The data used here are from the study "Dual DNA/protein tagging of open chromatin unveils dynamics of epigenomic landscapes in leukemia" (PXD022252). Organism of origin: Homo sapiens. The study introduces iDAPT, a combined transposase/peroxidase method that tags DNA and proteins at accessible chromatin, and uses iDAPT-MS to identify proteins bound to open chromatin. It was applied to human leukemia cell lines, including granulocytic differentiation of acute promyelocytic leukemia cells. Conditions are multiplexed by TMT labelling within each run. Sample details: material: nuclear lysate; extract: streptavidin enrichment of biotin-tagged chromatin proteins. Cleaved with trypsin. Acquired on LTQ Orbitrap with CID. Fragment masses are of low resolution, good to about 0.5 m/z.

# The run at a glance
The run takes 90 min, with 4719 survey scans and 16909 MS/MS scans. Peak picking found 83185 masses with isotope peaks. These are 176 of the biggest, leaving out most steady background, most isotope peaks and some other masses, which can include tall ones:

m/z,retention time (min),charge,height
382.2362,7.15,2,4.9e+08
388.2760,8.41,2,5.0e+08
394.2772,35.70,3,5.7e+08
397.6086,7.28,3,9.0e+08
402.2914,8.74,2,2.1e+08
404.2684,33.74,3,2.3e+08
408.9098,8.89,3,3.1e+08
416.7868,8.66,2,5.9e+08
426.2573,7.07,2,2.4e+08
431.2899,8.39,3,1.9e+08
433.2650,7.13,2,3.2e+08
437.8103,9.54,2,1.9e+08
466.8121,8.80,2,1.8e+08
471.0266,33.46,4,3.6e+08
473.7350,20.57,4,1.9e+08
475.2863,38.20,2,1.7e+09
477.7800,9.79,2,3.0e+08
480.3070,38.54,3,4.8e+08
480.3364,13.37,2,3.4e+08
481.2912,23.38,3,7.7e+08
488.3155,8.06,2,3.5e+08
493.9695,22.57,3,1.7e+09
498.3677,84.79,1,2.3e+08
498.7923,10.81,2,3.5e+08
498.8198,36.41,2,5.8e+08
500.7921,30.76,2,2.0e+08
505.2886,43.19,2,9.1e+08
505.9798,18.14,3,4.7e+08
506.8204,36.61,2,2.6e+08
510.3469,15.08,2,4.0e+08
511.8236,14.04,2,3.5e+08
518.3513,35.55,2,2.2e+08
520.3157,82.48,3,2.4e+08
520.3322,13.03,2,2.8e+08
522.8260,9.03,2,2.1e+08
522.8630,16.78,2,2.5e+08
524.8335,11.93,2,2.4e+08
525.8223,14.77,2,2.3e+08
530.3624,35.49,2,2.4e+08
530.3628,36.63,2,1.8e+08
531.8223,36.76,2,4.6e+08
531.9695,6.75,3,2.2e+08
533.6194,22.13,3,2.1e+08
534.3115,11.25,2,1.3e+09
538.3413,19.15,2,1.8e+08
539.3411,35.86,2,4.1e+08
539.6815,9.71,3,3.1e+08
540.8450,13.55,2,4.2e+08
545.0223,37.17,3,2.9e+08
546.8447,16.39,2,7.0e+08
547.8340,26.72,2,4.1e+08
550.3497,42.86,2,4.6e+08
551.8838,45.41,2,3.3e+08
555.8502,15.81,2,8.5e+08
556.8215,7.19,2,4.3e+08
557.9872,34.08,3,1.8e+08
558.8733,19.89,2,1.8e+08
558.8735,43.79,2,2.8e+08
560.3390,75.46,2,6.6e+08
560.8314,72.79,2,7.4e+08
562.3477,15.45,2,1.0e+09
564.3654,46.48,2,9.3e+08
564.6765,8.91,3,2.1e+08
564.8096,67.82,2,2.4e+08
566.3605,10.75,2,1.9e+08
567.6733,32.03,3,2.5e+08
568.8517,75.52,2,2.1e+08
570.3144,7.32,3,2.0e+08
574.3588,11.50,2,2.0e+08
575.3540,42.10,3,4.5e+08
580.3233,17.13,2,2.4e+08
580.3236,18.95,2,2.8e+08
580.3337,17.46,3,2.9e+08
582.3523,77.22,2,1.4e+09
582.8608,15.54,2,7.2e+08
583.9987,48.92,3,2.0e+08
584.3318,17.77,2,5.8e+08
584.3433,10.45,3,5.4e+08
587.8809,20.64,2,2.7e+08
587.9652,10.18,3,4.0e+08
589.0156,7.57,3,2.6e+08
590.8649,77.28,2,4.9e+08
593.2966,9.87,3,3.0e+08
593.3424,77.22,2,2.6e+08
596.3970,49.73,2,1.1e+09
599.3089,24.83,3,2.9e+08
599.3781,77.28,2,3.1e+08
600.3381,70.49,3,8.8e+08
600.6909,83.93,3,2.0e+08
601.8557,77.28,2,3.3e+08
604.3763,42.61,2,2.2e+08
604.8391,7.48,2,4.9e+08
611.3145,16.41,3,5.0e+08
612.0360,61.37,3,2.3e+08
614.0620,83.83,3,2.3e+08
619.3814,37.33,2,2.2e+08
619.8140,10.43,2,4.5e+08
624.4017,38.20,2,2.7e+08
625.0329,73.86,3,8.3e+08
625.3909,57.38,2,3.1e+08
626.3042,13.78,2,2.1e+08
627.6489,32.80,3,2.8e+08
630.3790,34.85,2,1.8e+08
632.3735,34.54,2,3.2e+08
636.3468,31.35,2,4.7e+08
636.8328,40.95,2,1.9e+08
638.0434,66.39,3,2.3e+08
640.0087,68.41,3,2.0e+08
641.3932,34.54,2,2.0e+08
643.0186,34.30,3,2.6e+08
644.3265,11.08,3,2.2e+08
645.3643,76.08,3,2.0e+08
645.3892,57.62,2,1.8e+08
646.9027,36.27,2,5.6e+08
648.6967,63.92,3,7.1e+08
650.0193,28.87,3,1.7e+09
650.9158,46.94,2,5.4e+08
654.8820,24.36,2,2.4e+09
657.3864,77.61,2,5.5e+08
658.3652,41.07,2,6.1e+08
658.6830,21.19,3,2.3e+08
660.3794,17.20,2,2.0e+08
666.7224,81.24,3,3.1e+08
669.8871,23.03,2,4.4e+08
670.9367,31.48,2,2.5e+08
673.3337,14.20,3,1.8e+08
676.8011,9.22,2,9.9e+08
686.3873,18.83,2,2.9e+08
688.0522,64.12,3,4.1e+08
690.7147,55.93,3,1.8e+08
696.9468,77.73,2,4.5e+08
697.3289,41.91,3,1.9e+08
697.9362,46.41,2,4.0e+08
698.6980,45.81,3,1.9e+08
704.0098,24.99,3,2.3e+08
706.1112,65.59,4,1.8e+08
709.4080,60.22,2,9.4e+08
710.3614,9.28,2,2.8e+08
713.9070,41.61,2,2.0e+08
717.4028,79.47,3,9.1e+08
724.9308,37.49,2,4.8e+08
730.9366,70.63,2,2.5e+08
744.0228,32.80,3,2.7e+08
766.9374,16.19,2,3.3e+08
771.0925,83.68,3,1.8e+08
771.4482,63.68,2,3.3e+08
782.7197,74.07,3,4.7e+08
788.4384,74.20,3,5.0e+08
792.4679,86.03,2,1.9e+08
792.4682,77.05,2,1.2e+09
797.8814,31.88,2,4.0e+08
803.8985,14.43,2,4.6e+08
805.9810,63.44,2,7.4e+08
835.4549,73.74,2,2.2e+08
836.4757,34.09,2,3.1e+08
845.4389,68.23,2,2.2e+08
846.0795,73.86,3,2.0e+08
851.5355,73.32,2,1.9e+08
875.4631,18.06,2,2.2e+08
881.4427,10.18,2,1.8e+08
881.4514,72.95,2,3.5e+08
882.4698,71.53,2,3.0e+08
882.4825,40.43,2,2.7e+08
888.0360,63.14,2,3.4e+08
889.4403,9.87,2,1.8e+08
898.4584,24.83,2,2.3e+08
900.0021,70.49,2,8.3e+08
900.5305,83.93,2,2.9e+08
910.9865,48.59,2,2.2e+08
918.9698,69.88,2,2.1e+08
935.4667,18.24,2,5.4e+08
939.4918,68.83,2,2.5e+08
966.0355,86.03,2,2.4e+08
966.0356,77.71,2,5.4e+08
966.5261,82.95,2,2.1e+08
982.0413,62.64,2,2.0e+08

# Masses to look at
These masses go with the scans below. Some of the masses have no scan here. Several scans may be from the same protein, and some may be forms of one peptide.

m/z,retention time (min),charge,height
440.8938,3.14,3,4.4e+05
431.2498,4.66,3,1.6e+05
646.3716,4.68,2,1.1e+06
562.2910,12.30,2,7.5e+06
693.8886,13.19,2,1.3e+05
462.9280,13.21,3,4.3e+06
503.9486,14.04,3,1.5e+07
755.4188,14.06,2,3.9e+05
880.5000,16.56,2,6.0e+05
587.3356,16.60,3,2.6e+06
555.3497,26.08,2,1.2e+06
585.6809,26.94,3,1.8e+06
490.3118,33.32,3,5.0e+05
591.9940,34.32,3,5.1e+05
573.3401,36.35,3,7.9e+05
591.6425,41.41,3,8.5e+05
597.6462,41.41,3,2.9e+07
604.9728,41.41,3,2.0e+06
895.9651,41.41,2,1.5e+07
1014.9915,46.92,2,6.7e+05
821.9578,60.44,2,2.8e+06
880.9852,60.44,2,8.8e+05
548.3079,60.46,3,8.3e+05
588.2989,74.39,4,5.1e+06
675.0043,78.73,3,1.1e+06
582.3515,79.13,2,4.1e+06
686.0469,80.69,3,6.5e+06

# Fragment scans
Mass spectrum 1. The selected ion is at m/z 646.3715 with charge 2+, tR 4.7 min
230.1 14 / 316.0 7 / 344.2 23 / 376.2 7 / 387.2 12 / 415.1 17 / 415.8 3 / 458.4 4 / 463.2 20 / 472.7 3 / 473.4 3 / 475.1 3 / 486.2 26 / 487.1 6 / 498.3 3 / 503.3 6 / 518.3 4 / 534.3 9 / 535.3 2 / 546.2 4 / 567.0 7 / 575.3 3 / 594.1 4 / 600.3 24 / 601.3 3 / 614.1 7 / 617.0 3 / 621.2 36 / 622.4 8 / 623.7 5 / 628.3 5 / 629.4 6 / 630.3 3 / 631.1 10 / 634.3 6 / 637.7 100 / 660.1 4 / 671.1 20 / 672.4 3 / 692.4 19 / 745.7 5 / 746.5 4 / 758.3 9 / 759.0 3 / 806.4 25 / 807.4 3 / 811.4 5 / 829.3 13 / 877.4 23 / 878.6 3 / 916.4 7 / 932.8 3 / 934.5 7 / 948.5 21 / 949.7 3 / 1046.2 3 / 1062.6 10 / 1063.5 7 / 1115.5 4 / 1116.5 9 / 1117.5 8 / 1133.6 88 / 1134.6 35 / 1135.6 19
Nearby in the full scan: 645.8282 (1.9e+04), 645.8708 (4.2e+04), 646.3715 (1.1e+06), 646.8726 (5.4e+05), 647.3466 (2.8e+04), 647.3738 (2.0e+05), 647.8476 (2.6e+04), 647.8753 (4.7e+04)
Peak identities:
- y1+, 376.2
- y2+, 463.2
- y3+, 534.3
- y4+, 621.2
- y5+, 692.4
- y6+, 806.4
- y7+, 877.4
- y8+, 948.5
- b1+, 344.2
- b2+, 415.1
- b3+, 486.2
- b4+, 600.3
- b6+, 758.3
- b7+, 829.3
- b8+, 916.4
- b7-H2O+, 811.4
- a2+, 387.2
- a3+, 458.4
- prec-H2O++, 637.7
- b3+ iso1, 487.1
- y3+ iso1, 535.3
- b4+ iso1, 601.3
- y4+ iso1, 622.4
- y6+ iso1, 807.4
- y7+ iso1, 878.6
Assignment: [TMT6plex]-NAANASASK[TMT6plex]
How sure: near certain
Runners-up: none in contention
Protein: Microtubule-associated protein 1B (MAP1B, P46821)

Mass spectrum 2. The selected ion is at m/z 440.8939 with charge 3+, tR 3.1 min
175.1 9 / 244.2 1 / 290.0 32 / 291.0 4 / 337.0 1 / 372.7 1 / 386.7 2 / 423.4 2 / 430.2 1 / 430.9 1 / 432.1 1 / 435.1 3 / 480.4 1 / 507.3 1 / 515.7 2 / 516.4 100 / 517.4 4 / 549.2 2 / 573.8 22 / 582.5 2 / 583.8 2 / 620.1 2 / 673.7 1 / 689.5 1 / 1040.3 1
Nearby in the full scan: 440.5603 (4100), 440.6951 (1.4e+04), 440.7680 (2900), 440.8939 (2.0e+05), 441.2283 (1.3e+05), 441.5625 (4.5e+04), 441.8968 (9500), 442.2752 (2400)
Peak identities:
- y1+, 175.1
- y2+, 290.0
- y5+, 549.2
- b5++, 386.7
- b8++, 516.4
- b9++, 573.8
- prec-H2O+++, 435.1
Assignment: [TMT6plex]-RESVASGDDR
How sure: near certain
Runners-up: none in contention
Protein: Microtubule-associated protein 1B (MAP1B, P46821)

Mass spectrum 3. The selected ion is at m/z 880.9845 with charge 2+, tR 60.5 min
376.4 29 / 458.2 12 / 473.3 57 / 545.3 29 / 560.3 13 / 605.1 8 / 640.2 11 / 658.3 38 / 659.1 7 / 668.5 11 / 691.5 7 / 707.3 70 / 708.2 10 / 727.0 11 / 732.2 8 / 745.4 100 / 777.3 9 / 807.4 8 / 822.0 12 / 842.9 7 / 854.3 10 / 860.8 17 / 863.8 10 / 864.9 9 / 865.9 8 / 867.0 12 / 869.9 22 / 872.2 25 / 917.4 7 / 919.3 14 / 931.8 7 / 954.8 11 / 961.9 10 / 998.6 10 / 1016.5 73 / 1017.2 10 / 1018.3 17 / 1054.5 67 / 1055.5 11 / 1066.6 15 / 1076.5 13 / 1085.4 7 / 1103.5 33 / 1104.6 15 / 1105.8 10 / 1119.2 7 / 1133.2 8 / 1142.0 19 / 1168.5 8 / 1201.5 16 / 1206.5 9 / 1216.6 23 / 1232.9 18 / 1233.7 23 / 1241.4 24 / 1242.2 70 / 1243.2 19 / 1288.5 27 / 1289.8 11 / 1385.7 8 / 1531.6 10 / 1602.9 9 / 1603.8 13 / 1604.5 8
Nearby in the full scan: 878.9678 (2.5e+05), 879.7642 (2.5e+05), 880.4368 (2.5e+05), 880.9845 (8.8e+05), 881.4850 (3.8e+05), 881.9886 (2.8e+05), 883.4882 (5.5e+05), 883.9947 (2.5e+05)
Peak identities:
- y2+, 473.3
- y3+, 560.3
- y4+, 707.3
- y6+, 919.3
- y7+, 1016.5
- y8+, 1103.5
- y9+, 1216.6
- b2+, 458.2
- b3+, 545.3
- b4+, 658.3
- b5+, 745.4
- b8+, 1054.5
- b9+, 1201.5
- b10+, 1288.5
- b11+, 1385.7
- y8-H2O+, 1085.4
- prec-H2O++, 872.2
- y4+ iso1, 708.2
- b8+ iso1, 1055.5
- y8+ iso1, 1104.6
Assignment: [TMT6plex]-PMSISPPDFSPK[TMT6plex]
How sure: near certain
Runners-up: none in contention
Protein: Microtubule-associated protein 1B (MAP1B, P46821)

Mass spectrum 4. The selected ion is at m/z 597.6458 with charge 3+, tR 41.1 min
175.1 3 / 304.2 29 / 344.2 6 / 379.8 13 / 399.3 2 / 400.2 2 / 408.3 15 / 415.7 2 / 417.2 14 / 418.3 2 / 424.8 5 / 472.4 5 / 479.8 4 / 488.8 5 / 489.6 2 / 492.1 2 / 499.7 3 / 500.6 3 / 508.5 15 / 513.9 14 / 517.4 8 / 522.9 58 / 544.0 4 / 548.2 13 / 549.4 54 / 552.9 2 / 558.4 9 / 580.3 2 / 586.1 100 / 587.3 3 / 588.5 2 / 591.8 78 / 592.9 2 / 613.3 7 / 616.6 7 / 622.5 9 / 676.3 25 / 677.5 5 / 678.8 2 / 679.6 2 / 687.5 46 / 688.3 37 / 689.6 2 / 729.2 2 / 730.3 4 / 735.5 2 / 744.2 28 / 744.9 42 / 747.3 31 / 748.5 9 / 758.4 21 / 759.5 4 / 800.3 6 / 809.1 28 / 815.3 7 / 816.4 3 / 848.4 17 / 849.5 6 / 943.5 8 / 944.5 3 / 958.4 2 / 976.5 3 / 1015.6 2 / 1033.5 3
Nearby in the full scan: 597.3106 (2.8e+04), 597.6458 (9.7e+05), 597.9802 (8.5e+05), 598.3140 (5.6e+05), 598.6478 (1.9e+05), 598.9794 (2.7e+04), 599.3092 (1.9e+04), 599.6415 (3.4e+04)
Peak identities:
- y1+, 175.1
- y2+, 304.2
- y3+, 417.2
- y4+, 548.2
- y5+, 676.3
- y6+, 747.3
- y7+, 848.4
- y7++, 424.8
- y8+, 976.5
- y8++, 488.8
- y9+, 1033.5
- y9++, 517.4
- y10++, 552.9
- b6+, 758.4
- b6++, 379.8
- b7+, 815.3
- b7++, 408.3
- b8+, 943.5
- b8++, 472.4
- b9++, 522.9
- b10++, 558.4
- b11++, 622.5
- b12++, 688.3
- b14++, 809.1
- b9-H2O++, 513.9
- b10-H2O++, 549.4
- b11-H2O++, 613.3
- b12-H2O++, 678.8
- b13-H2O++, 735.5
- prec-H2O+++, 591.8
- y3+ iso1, 418.3
- y5+ iso1, 677.5
- y6+ iso1, 748.5
- b6+ iso1, 759.5
- b7+ iso1, 816.4
- y7+ iso1, 849.5
- b8+ iso1, 944.5
Assignment: [TMT6plex]-GLSEAAGQTAQMLER
How sure: near certain
Runners-up: none in contention
Protein: Chromosome-associated kinesin KIF4A (KIF4A, O95239)

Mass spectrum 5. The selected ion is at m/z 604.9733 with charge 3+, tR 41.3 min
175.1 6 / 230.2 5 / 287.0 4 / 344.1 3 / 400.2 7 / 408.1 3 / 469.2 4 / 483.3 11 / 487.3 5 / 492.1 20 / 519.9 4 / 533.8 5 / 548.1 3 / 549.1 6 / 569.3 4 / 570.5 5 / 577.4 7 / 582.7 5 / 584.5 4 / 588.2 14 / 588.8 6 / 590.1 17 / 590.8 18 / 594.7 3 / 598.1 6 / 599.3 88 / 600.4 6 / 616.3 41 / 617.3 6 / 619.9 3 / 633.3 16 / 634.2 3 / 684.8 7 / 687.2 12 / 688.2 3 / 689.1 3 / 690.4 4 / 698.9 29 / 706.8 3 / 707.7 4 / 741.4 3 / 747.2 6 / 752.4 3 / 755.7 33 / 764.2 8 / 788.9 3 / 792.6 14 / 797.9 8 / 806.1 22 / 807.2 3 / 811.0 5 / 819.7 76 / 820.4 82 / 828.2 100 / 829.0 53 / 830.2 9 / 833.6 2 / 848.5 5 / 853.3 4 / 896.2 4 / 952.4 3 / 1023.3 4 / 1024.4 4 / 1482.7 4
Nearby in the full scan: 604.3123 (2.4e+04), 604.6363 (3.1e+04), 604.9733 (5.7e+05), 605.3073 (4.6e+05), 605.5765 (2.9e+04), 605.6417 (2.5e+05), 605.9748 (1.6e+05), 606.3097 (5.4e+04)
Relative to scan 4, the neutral mass is about 21.98 Da heavier. Shared peaks include scan 4's y1+ and y7+. Moved by the same mass, divided by the ion's charge: that scan's b8++ to 483.3, b9++ to 533.8, b10++ to 569.3, b11++ to 633.3, b14++ to 819.7.
Peak identities:
- y1+, 175.1
- y7+, 848.5
- y11++, 588.2
- y14++, 764.2
- b3+, 487.3
- b8++, 483.3
- b9++, 533.8
- b10++, 569.3
- b11++, 633.3
- b13++, 755.7
- b14++, 819.7
- b14-H2O++, 811.0
- prec-H2O+++, 599.3
Assignment: [TMT6plex]-GLSEAAGQTAQMLER with a sodium ion in place of a proton (+21.982 Da); the site is not settled
How sure: very likely
Runners-up: none in contention
Protein: Chromosome-associated kinesin KIF4A (KIF4A, O95239)

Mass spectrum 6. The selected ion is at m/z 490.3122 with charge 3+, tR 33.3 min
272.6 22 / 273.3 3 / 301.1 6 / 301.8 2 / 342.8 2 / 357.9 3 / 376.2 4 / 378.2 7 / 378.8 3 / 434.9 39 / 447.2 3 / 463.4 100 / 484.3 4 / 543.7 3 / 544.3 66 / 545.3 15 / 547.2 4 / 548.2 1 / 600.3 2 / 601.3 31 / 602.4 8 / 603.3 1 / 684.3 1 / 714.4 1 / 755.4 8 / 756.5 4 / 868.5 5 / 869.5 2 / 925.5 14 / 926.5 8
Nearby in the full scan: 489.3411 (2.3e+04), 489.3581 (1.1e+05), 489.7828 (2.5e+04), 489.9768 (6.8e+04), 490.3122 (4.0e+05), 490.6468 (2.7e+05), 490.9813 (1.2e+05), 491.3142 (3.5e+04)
Peak identities:
- y1+, 376.2
- y2+, 447.2
- y3+, 544.3
- y3++, 272.6
- y4+, 601.3
- y5+, 714.4
- y5++, 357.9
- b1+, 301.1
- b6+, 684.3
- b7+, 755.4
- b7++, 378.2
- b8+, 868.5
- b8++, 434.9
- b9+, 925.5
- b9++, 463.4
- b11++, 547.2
- prec-H2O+++, 484.3
- y3+ iso1, 545.3
- y4+ iso1, 602.4
- b7+ iso1, 756.5
- b8+ iso1, 869.5
- b9+ iso1, 926.5
Assignment: [TMT6plex]-AAAGIAAIGPAK[TMT6plex]
How sure: near certain
Runners-up: none in contention
Protein: Microtubule-associated protein 1B (MAP1B, P46821)

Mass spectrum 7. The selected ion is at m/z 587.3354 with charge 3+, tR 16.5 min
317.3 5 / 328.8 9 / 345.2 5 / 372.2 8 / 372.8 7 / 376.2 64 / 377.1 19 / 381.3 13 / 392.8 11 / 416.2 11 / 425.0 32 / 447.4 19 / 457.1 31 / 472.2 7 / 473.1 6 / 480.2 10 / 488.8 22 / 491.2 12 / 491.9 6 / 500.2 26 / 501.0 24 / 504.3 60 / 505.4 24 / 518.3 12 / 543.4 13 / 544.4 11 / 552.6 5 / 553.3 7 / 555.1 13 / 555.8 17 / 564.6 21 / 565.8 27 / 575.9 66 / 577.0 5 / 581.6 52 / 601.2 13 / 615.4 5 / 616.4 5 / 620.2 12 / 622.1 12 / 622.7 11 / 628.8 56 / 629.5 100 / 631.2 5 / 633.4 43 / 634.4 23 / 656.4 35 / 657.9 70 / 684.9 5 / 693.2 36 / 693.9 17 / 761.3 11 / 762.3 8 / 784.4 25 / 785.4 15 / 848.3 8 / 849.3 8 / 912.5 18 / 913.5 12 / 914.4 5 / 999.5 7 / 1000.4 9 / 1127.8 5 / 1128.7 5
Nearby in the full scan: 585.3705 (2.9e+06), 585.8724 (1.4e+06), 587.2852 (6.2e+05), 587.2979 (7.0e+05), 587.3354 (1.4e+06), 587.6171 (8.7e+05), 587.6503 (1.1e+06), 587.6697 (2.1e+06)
Peak identities:
- y1+, 376.2
- y2+, 504.3
- y3+, 633.4
- y3++, 317.3
- y4+, 761.3
- y4++, 381.3
- y5+, 848.3
- y5++, 425.0
- y6++, 488.8
- y7++, 553.3
- b3+, 543.4
- b4+, 656.4
- b4++, 328.8
- b5+, 784.4
- b5++, 392.8
- b6+, 912.5
- b6++, 457.1
- b7+, 999.5
- b7++, 500.2
- b8++, 564.6
- b9++, 628.8
- b10++, 693.2
- y3-H2O+, 615.4
- b7-H2O++, 491.2
- prec-H2O+++, 581.6
- y1+ iso1, 377.1
- y2+ iso1, 505.4
- y3+ iso1, 634.4
- b5+ iso1, 785.4
- b6+ iso1, 913.5
Assignment: [TMT6plex]-EALIQQSQEQK[TMT6plex]
How sure: near certain
Runners-up: none in contention
Protein: Coiled-coil domain-containing protein 91 (CCDC91, Q7Z6B0)

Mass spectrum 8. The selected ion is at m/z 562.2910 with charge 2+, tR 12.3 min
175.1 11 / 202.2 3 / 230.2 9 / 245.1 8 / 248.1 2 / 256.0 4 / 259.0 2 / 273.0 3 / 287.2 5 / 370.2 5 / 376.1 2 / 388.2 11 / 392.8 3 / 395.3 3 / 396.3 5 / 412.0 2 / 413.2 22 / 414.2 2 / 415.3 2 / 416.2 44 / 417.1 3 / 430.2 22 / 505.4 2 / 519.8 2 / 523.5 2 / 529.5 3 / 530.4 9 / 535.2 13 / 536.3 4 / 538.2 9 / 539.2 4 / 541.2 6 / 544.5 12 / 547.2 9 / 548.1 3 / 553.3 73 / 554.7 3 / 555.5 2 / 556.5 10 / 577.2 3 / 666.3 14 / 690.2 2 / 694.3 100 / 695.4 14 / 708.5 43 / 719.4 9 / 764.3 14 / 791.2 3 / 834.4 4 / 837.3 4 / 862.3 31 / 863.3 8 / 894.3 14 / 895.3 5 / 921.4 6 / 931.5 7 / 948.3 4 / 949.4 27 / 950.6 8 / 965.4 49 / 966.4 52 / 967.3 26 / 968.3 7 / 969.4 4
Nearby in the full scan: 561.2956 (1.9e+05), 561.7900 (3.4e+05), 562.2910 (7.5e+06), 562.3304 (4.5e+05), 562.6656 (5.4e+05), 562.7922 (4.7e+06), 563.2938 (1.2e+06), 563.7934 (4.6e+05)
Peak identities:
- y1+, 175.1
- y4+, 430.2
- y6+, 708.5
- y7+, 837.3
- b1+, 287.2
- b2+, 416.2
- b4+, 694.3
- b6+, 862.3
- b7+, 949.4
- y2-NH3+, 245.1
- y4-NH3+, 413.2
- y6-H2O+, 690.2
- b7-H2O+, 931.5
- a2+, 388.2
- a3+, 535.2
- a4+, 666.3
- a6+, 834.4
- a7+, 921.4
- prec-H2O++, 553.3
- y4-NH3+ iso1, 414.2
- b2+ iso1, 417.1
- b4+ iso1, 695.4
- b6+ iso1, 863.3
Assignment: [TMT6plex]-GEFMPASR
How sure: very likely
Runners-up: none in contention
Protein: DNA polymerase epsilon catalytic subunit A (POLE, Q07864)

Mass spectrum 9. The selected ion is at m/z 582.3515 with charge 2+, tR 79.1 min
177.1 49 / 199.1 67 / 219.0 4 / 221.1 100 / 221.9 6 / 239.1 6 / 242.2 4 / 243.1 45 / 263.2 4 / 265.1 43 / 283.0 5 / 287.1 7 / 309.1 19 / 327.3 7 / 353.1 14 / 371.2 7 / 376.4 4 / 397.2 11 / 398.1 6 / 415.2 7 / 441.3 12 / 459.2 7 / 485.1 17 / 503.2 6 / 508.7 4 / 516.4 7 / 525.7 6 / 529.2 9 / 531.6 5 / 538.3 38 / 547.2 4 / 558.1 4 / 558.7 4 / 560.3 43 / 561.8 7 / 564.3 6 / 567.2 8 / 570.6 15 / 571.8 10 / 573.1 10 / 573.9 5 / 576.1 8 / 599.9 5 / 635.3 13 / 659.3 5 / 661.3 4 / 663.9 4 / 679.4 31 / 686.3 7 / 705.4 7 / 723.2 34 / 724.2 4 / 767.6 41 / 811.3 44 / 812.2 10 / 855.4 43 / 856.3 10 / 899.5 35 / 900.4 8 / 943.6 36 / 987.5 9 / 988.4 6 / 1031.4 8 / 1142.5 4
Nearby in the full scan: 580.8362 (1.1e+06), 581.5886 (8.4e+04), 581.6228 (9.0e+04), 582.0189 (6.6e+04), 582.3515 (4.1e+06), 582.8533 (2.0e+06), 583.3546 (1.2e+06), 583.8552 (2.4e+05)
Peak identities: none made
Assignment: unknown

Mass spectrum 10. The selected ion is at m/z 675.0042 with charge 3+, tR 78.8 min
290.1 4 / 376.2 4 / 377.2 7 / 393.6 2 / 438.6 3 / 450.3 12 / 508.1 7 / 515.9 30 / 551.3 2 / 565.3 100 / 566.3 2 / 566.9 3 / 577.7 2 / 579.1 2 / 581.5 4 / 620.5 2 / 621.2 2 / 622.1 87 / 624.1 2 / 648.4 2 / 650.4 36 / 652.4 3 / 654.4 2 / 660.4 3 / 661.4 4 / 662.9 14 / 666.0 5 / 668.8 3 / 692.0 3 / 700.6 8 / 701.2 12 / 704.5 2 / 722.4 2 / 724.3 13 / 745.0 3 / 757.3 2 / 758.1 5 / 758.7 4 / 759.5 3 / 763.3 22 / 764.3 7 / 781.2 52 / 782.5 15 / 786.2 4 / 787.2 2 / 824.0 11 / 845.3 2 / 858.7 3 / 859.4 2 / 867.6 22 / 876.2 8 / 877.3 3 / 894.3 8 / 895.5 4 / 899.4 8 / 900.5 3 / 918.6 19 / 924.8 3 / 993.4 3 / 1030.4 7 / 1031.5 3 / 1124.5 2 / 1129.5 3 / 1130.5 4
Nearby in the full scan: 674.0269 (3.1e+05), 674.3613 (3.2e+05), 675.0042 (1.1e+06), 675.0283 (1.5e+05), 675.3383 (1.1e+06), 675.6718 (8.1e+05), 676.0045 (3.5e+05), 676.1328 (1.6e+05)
Peak identities:
- y2+, 290.1
- y3+, 377.2
- y4+, 508.1
- y7+, 781.2
- y8+, 894.3
- y9+, 993.4
- y10+, 1124.5
- b6+, 899.4
- b6++, 450.3
- b7+, 1030.4
- b7++, 515.9
- b8+, 1129.5
- b8++, 565.3
- b9++, 622.1
- b10++, 650.4
- b11++, 701.2
- b13++, 824.0
- b14++, 867.6
- y7-H2O+, 763.3
- y8-H2O+, 876.2
- y7-H2O+ iso1, 764.3
- y8+ iso1, 895.5
- b6+ iso1, 900.5
- b7+ iso1, 1031.5
Assignment: [TMT6plex]-AEENLLMVLGTDMSDR
How sure: near certain
Runners-up: none in contention
Protein: Conserved oligomeric Golgi complex subunit 4 (COG4, Q9H9E3)

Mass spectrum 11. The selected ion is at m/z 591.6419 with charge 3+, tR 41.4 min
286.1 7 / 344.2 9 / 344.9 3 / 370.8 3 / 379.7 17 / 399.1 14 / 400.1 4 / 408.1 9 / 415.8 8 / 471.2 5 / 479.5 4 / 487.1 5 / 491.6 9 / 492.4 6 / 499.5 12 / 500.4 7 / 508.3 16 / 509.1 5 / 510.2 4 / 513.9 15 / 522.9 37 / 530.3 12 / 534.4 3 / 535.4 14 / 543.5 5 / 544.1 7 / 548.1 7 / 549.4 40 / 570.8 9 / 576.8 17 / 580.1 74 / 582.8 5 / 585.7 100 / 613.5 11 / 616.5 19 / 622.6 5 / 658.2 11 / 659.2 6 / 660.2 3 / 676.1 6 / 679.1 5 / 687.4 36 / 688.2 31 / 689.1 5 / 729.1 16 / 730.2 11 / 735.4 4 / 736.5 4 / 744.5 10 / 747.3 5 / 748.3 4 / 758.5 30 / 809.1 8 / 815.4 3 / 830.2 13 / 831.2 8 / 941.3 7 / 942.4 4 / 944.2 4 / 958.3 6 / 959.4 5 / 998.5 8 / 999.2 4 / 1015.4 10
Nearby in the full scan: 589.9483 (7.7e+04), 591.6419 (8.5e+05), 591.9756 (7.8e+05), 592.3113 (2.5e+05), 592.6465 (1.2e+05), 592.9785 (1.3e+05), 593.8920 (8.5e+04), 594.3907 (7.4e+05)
Peak identities: none made
Assignment: unidentified

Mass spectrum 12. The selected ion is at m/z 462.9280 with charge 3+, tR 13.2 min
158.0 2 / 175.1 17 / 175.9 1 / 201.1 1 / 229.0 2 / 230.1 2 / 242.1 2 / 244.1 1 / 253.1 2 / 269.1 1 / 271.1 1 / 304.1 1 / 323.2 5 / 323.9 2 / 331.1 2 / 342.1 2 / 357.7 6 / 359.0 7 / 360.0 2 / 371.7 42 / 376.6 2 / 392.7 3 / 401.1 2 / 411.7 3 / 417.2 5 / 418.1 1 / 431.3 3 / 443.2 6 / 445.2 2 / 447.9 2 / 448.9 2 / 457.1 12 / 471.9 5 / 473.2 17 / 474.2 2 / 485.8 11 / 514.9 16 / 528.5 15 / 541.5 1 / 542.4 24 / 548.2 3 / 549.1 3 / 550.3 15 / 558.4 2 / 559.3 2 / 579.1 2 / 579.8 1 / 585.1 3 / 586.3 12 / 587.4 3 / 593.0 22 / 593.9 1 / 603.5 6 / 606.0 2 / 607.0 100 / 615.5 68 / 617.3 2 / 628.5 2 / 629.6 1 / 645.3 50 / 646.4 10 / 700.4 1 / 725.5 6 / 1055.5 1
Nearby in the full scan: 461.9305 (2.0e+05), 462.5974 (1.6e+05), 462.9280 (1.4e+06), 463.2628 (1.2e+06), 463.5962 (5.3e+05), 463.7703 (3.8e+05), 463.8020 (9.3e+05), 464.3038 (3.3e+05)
Peak identities:
- y1+, 175.1
- y3+, 417.2
- y4+, 548.2
- y5+, 645.3
- y5++, 323.2
- y8++, 514.9
- b1+, 359.0
- b2+, 473.2
- b3+, 586.3
- b4++, 371.7
- b6++, 485.8
- b7++, 542.4
- b8++, 607.0
- y1-NH3+, 158.0
- a3+, 558.4
- prec-H2O+++, 457.1
- b1+ iso1, 360.0
- y3+ iso1, 418.1
- b2+ iso1, 474.2
- b3+ iso1, 587.4
- y5+ iso1, 646.4
Assignment: [TMT6plex]-ENLRPMIER
How sure: near certain
Runners-up: none in contention
Protein: Dedicator of cytokinesis protein 8 (DOCK8, Q8NF50)

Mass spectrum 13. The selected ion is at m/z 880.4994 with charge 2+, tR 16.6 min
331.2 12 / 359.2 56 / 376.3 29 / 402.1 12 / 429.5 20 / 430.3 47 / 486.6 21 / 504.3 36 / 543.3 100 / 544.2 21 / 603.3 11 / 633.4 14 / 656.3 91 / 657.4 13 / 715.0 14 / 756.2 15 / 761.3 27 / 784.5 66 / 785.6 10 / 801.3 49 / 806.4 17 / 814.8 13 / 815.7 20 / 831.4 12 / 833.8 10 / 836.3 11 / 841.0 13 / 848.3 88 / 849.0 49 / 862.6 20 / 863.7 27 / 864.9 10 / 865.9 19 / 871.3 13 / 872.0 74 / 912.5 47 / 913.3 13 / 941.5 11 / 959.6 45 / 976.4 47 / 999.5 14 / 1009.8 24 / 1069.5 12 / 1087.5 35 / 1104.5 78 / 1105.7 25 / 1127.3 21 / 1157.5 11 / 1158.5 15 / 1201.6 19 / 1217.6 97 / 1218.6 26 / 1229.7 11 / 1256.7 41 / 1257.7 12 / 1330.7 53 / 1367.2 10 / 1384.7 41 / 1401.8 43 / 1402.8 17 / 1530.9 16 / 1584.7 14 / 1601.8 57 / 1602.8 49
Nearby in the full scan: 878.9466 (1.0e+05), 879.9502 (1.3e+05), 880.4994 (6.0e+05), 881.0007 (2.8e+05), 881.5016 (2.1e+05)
Same neutral mass as scan 7, in a different charge state and at about the same time. The peaks in common include that scan's b5+, b6+, b7+, y1+, y2+, y3+, y4+ and y5+.
Peak identities:
- y1+, 376.3
- y2+, 504.3
- y3+, 633.4
- y4+, 761.3
- y5+, 848.3
- y6+, 976.4
- y7+, 1104.5
- y8+, 1217.6
- y9+, 1330.7
- y10+, 1401.8
- b1+, 359.2
- b2+, 430.3
- b3+, 543.3
- b4+, 656.3
- b5+, 784.5
- b6+, 912.5
- b7+, 999.5
- b9+, 1256.7
- b10+, 1384.7
- y5-NH3+, 831.4
- a1+, 331.2
- a2+, 402.1
- prec-H2O++, 871.3
- b3+ iso1, 544.2
- b4+ iso1, 657.4
- b5+ iso1, 785.6
- b6+ iso1, 913.3
- y7+ iso1, 1105.7
- y8+ iso1, 1218.6
- b9+ iso1, 1257.7
- y10+ iso1, 1402.8
Assignment: [TMT6plex]-EALIQQSQEQK[TMT6plex]
How sure: near certain
Runners-up: none in contention
Protein: Coiled-coil domain-containing protein 91 (CCDC91, Q7Z6B0)

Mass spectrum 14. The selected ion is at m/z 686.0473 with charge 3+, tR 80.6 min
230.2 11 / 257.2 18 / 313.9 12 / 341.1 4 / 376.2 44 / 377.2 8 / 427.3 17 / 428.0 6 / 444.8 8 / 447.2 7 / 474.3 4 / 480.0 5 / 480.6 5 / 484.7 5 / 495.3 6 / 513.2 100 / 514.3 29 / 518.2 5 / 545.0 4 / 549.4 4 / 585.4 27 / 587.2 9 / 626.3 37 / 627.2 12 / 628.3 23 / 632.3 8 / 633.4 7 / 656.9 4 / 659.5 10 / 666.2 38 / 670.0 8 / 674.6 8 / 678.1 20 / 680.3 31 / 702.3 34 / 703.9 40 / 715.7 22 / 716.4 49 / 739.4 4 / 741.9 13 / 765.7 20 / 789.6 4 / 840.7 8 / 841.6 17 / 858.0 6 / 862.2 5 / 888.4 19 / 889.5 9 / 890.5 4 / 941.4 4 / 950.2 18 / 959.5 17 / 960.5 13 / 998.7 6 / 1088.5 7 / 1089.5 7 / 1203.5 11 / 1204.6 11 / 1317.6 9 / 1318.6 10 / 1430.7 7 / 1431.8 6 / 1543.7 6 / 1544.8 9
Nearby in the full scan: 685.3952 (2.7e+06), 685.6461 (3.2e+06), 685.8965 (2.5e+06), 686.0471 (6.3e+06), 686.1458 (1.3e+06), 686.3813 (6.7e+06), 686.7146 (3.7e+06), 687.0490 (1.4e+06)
Peak identities:
- y1+, 376.2
- y2+, 513.2
- y2++, 257.2
- y3+, 626.3
- y3++, 313.9
- y4+, 739.4
- y5++, 427.3
- y7++, 549.4
- y9++, 678.1
- b2+, 474.3
- b3+, 587.2
- b4+, 702.3
- b5+, 888.4
- b6+, 959.5
- b7+, 1088.5
- b7++, 545.0
- b8+, 1203.5
- b9+, 1317.6
- b9++, 659.5
- b10+, 1430.7
- b10++, 715.7
- b11+, 1543.7
- y2-H2O+, 495.3
- b6-H2O+, 941.4
- prec-H2O+++, 680.3
- y1+ iso1, 377.2
- y2+ iso1, 514.3
- y3+ iso1, 627.2
- b5+ iso1, 889.5
- b6+ iso1, 960.5
- b10+ iso1, 1431.8
Assignment: [TMT6plex]-LMLDWAEDNLIHK[TMT6plex]
How sure: near certain
Runners-up: none in contention
Protein: NACHT, LRR and PYD domains-containing protein 2 (NLRP2, Q9NX02)

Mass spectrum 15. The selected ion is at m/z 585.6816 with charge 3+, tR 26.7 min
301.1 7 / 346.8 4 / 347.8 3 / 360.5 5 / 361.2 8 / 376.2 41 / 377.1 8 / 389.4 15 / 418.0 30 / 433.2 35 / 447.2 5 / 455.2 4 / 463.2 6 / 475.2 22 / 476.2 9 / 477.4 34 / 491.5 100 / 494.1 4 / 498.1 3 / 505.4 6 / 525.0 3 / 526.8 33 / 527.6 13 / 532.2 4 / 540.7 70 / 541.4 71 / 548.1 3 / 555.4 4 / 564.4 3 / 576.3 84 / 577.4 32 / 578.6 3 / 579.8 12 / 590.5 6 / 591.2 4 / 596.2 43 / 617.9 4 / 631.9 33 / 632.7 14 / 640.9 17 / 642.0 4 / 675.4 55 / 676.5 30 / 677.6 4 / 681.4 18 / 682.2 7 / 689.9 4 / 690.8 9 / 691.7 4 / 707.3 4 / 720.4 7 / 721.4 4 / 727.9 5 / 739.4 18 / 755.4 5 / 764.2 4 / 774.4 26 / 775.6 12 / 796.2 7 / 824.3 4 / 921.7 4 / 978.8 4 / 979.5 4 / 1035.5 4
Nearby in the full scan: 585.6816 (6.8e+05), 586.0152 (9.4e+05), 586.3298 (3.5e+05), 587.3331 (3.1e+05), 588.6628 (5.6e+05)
Peak identities:
- y1+, 376.2
- y2+, 475.2
- y3+, 576.3
- y4+, 675.4
- y5+, 774.4
- y8+, 1035.5
- y12++, 727.9
- b1+, 301.1
- b3+, 455.2
- b5+, 720.4
- b6++, 389.4
- b7++, 418.0
- b8++, 491.5
- b9++, 540.7
- b11++, 640.9
- b12++, 690.8
- b11-H2O++, 631.9
- b12-H2O++, 681.4
- prec-H2O+++, 579.8
- y1+ iso1, 377.1
- y2+ iso1, 476.2
- y3+ iso1, 577.4
- y4+ iso1, 676.5
Assignment: [TMT6plex]-APGQHGGFVVTVK[TMT6plex]
How sure: near certain
Runners-up: none in contention
Protein: SWI/SNF-related matrix-associated actin-dependent regulator of chromatin subfamily E member 1-related (HMG20B, Q9P0W2)

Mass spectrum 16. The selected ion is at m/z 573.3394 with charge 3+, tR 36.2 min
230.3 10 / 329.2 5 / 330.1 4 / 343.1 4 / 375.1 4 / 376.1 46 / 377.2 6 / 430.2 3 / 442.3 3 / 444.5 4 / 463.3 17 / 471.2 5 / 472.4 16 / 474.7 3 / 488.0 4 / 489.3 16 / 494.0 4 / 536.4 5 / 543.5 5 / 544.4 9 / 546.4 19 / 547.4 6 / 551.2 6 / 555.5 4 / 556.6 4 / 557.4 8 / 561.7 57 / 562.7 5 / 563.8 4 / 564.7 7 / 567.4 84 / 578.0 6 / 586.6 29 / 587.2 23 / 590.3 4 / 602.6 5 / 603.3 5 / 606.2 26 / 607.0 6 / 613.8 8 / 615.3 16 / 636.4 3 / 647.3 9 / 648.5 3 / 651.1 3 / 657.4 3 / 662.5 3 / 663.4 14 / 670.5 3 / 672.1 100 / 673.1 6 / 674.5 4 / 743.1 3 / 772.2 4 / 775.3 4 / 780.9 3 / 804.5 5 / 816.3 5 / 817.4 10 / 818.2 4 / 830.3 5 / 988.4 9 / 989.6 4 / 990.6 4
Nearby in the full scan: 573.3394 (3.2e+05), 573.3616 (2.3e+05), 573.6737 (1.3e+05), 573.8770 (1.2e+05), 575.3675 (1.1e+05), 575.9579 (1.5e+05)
Peak identities:
- y1+, 376.1
- y2+, 489.3
- y3+, 546.4
- y4+, 647.3
- y5+, 775.3
- b6+, 830.3
- b7++, 472.4
- b9++, 586.6
- b10++, 615.3
- b11++, 672.1
- b7-H2O++, 463.3
- b10-H2O++, 606.2
- prec-H2O+++, 567.4
- y1+ iso1, 377.2
- y3+ iso1, 547.4
- y4+ iso1, 648.5
Assignment: [TMT6plex]-AAEEVTLQTGIK[TMT6plex]
How sure: near certain
Runners-up: none in contention
Protein: Methionine synthase (MTR, Q99707)

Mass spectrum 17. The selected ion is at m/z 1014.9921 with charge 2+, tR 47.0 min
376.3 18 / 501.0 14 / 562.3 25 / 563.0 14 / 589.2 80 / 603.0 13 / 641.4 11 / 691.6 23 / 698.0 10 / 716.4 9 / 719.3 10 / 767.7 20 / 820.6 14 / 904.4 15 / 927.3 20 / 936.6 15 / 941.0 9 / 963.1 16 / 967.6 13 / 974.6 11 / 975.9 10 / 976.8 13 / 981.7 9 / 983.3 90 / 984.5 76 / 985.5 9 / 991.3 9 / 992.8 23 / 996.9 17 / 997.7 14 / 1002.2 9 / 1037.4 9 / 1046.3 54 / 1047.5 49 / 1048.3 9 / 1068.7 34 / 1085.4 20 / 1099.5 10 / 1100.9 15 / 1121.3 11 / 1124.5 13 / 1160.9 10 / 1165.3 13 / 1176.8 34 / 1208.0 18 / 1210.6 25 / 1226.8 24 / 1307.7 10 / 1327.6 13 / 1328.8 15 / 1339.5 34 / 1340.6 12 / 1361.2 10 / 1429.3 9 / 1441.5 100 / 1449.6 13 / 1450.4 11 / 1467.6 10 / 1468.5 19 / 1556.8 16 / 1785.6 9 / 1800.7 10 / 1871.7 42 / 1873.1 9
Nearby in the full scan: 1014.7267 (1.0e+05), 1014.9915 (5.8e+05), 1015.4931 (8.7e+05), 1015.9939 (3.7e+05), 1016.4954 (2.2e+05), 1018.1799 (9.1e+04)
Peak identities:
- y1+, 376.3
- y2+, 562.3
- y3+, 691.6
- y4+, 820.6
- y5+, 983.3
- y7+, 1226.8
- y8+, 1327.6
- b3+, 589.2
- b7+, 1046.3
- b10+, 1467.6
- b10-H2O+, 1449.6
- b10-H2O+ iso1, 1450.4
Assignment: [TMT6plex]-DEDLTQDYEEWK[TMT6plex]
How sure: near certain
Runners-up: none in contention
Protein: Origin recognition complex subunit 6 (ORC6, Q9Y5N6)

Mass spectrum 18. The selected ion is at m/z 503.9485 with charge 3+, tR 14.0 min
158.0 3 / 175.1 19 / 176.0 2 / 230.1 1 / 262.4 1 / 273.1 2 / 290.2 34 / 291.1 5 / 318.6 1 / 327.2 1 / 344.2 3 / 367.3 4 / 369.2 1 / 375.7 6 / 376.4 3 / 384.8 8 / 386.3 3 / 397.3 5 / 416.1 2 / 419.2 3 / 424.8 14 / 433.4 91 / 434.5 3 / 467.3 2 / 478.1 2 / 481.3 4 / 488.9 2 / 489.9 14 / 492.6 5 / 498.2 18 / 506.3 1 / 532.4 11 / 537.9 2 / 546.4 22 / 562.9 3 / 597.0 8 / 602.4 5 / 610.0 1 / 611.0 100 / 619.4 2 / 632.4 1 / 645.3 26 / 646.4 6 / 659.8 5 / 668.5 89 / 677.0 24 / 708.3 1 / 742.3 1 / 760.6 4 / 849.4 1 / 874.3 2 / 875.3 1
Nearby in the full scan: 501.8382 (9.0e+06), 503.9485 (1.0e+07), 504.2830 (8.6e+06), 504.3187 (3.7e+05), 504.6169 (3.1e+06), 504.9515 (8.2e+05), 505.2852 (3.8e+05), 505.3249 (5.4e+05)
Peak identities:
- y1+, 175.1
- y2+, 290.2
- y3+, 419.2
- y4+, 532.4
- y5+, 645.3
- y6+, 760.6
- y7+, 874.3
- y9++, 562.9
- b1+, 386.3
- b5++, 433.4
- b6++, 489.9
- b7++, 546.4
- b8++, 611.0
- b9++, 668.5
- y1-NH3+, 158.0
- y2-NH3+, 273.1
- prec-H2O+++, 498.2
- y5+ iso1, 646.4
- y7+ iso1, 875.3
Assignment: [TMT6plex]-RHLNDLLEDR
How sure: near certain
Runners-up: none in contention
Protein: Chromosome-associated kinesin KIF4A (KIF4A, O95239) (or a close relative)

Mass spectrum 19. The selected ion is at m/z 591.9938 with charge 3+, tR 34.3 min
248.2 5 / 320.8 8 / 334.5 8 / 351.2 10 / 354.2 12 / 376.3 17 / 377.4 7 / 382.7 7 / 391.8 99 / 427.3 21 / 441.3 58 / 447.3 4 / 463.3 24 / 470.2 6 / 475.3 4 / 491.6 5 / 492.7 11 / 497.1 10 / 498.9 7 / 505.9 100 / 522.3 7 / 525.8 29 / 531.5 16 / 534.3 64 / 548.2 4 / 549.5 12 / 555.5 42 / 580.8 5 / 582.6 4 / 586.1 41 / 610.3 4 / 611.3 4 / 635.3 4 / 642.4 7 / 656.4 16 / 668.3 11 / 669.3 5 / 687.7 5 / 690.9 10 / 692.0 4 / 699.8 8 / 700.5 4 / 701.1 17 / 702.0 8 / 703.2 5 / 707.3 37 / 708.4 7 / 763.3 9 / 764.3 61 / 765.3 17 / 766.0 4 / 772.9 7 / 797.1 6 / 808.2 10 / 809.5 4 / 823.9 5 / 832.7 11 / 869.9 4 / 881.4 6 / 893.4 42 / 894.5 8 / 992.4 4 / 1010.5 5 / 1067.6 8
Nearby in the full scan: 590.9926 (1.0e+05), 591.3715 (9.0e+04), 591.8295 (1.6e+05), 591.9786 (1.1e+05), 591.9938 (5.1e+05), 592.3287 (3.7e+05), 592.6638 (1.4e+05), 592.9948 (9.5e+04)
Peak identities:
- y1+, 376.3
- y2+, 463.3
- y3+, 610.3
- y4+, 707.3
- y4++, 354.2
- y5+, 764.3
- y6+, 893.4
- y6++, 447.3
- b3+, 531.5
- b4+, 668.3
- b5++, 391.8
- b6+, 881.4
- b6++, 441.3
- b7+, 1010.5
- b7++, 505.9
- b8+, 1067.6
- b8++, 534.3
- b10++, 656.4
- b11++, 699.8
- b11-H2O++, 690.9
- prec-H2O+++, 586.1
- b4+ iso1, 669.3
- y4+ iso1, 708.4
- y5+ iso1, 765.3
- y6+ iso1, 894.5
Assignment: [TMT6plex]-MIGHNVEGPFSK[TMT6plex]
How sure: near certain
Runners-up: none in contention
Protein: BLOC-2 complex member HPS3 (HPS3, Q969F9)

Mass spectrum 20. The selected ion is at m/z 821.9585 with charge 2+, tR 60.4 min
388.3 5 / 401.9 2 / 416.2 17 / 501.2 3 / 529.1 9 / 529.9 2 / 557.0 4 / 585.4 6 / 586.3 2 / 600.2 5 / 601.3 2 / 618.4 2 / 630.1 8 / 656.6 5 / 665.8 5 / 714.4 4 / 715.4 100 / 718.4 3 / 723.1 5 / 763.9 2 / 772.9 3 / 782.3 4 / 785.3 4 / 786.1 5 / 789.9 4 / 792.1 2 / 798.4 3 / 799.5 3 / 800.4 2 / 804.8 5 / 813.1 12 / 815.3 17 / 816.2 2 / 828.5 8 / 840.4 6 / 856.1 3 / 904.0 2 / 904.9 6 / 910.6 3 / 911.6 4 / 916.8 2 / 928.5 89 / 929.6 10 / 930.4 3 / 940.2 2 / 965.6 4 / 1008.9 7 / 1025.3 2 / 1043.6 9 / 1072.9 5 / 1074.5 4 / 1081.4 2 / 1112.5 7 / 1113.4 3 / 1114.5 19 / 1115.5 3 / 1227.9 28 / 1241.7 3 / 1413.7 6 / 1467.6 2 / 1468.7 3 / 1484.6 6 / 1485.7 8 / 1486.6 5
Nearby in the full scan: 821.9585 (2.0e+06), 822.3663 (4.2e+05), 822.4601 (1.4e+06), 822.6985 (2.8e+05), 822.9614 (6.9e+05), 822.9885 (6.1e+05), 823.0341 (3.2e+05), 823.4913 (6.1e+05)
Peak identities:
- y6+, 718.4
- y7+, 815.3
- y8+, 928.5
- y9+, 1043.6
- y10+, 1114.5
- y11+, 1227.9
- b1+, 416.2
- b2+, 529.1
- b3+, 600.2
- b4+, 715.4
- b5+, 828.5
- b9+, 1241.7
- b11+, 1468.7
- y7-NH3+, 798.4
- y8-H2O+, 910.6
- a1+, 388.3
- a2+, 501.2
- prec-H2O++, 813.1
- b3+ iso1, 601.3
- y7+ iso1, 816.2
- y8+ iso1, 929.6
- y10+ iso1, 1115.5
Assignment: [TMT6plex]-WIADLPSTQLNR
How sure: near certain
Runners-up: none in contention
Protein: Dedicator of cytokinesis protein 8 (DOCK8, Q8NF50)

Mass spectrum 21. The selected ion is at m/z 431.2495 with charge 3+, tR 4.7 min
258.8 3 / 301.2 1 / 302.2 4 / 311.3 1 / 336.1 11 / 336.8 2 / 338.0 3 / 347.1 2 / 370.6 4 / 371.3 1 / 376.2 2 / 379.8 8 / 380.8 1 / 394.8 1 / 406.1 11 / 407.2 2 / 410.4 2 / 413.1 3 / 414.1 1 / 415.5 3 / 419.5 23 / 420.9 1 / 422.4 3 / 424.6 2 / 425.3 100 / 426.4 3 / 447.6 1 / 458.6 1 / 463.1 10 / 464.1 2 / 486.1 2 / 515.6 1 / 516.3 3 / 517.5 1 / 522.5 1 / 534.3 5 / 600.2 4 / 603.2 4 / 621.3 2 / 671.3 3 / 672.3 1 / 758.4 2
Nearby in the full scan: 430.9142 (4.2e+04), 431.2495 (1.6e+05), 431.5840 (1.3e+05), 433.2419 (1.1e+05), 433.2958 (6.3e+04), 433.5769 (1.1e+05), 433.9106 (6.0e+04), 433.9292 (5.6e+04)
The same neutral mass as scan 1, at another charge and at about the same time. Recurring here: that scan's b4+, y2+ and y3+.
Peak identities:
- y2+, 463.1
- y3+, 534.3
- b4+, 600.2
- b5+, 671.3
- b5++, 336.1
- b6++, 379.8
- y3-H2O+, 516.3
- y4-H2O+, 603.2
- y4-H2O++, 302.2
- b6-H2O++, 370.6
- b7-H2O++, 406.1
- prec-H2O+++, 425.3
- y2+ iso1, 464.1
- b5+ iso1, 672.3
Assignment: [TMT6plex]-NAANASASK[TMT6plex]
How sure: near certain
Runners-up: none in contention
Protein: Microtubule-associated protein 1B (MAP1B, P46821)

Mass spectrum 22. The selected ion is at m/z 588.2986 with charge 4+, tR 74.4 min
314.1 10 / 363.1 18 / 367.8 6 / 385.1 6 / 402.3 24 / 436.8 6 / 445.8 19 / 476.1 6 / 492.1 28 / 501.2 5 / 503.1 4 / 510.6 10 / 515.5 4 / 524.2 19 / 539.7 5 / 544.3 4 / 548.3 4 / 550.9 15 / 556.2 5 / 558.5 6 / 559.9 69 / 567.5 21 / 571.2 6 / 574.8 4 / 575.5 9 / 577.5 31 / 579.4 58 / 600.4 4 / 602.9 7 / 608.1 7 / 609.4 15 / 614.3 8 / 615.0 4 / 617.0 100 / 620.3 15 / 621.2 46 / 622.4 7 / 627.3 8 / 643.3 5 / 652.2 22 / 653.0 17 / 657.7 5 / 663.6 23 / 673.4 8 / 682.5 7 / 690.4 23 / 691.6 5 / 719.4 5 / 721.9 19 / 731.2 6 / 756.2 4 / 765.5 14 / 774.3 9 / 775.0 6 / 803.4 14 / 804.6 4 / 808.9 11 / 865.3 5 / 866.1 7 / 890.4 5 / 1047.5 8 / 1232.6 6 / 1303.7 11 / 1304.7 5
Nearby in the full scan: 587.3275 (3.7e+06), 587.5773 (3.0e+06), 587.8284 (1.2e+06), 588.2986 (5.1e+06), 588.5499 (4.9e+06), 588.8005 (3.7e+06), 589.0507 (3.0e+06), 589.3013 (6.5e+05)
Peak identities:
- y3+, 363.1
- y4+, 492.1
- y5+, 621.2
- y6++, 367.8
- y9+, 1047.5
- y9++, 524.2
- y10++, 559.9
- y11++, 609.4
- y12++, 673.4
- y14++, 774.3
- b4+, 690.4
- b5+, 803.4
- b5++, 402.3
- b6+, 890.4
- b6++, 445.8
- b9+, 1232.6
- b9++, 617.0
- b10+, 1303.7
- b10++, 652.2
- b13++, 808.9
- y10-H2O++, 550.9
- y11-H2O++, 600.4
- y13-H2O++, 721.9
- y14-H2O++, 765.5
- b10-H2O++, 643.3
- b4+ iso1, 691.6
- b5+ iso1, 804.6
- b10+ iso1, 1304.7
Assignment: [TMT6plex]-FVVDLSDQVAPTDIEEGMR
How sure: near certain
Runners-up: none in contention
Protein: 26S proteasome regulatory subunit 7 (PSMC2, P35998)

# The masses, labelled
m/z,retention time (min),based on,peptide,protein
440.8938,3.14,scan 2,[TMT6plex]-RESVASGDDR,MAP1B
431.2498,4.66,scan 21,[TMT6plex]-NAANASASK[TMT6plex],MAP1B
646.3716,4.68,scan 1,[TMT6plex]-NAANASASK[TMT6plex],MAP1B
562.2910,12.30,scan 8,[TMT6plex]-GEFMPASR,POLE
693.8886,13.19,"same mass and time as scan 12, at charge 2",[TMT6plex]-ENLRPMIER,DOCK8
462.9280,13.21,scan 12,[TMT6plex]-ENLRPMIER,DOCK8
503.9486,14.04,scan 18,[TMT6plex]-RHLNDLLEDR,KIF4A (or a close relative)
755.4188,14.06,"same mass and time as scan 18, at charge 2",[TMT6plex]-RHLNDLLEDR,KIF4A (or a close relative)
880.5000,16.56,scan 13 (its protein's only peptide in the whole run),[TMT6plex]-EALIQQSQEQK[TMT6plex],CCDC91 (rests on one peptide)
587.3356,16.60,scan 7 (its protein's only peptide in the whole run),[TMT6plex]-EALIQQSQEQK[TMT6plex],CCDC91 (rests on one peptide)
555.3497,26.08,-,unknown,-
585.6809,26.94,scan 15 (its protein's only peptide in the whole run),[TMT6plex]-APGQHGGFVVTVK[TMT6plex],HMG20B (rests on one peptide)
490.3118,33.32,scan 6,[TMT6plex]-AAAGIAAIGPAK[TMT6plex],MAP1B
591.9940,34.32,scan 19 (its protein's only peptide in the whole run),[TMT6plex]-MIGHNVEGPFSK[TMT6plex],HPS3 (rests on one peptide)
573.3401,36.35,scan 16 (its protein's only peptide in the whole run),[TMT6plex]-AAEEVTLQTGIK[TMT6plex],MTR (rests on one peptide)
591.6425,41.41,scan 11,unknown,-
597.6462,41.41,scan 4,[TMT6plex]-GLSEAAGQTAQMLER,KIF4A
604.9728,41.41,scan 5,"[TMT6plex]-GLSEAAGQTAQMLER and a sodium ion in place of a proton (+21.982 Da), position not fixed by the fragments",KIF4A
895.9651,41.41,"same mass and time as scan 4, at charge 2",[TMT6plex]-GLSEAAGQTAQMLER,KIF4A
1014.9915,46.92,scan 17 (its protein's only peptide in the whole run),[TMT6plex]-DEDLTQDYEEWK[TMT6plex],ORC6 (rests on one peptide)
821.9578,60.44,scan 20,[TMT6plex]-WIADLPSTQLNR,DOCK8
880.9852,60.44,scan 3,[TMT6plex]-PMSISPPDFSPK[TMT6plex],MAP1B
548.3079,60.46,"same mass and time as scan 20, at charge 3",[TMT6plex]-WIADLPSTQLNR,DOCK8
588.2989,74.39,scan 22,[TMT6plex]-FVVDLSDQVAPTDIEEGMR,PSMC2
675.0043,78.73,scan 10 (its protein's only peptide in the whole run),[TMT6plex]-AEENLLMVLGTDMSDR,COG4 (rests on one peptide)
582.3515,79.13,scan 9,unknown,-
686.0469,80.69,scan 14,[TMT6plex]-LMLDWAEDNLIHK[TMT6plex],NLRP2

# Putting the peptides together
- Scans 1, 2, 3, 6 and 21: 4 peptides of Microtubule-associated protein 1B (MAP1B, P46821). These scans cover residues 810-821, 990-999, 1616-1627 and 2322-2330 of its 2468 residues.
- Scans 4, 5 and 18: 2 peptides of Chromosome-associated kinesin KIF4A (KIF4A, O95239). These scans cover residues 405-419 and 762-771 of its 1232 residues. 1 of the peptides could also come from a close relative.
- Scans 12 and 20: 2 peptides of Dedicator of cytokinesis protein 8 (DOCK8, Q8NF50). These scans cover residues 1315-1326 and 2055-2063 of its 2099 residues.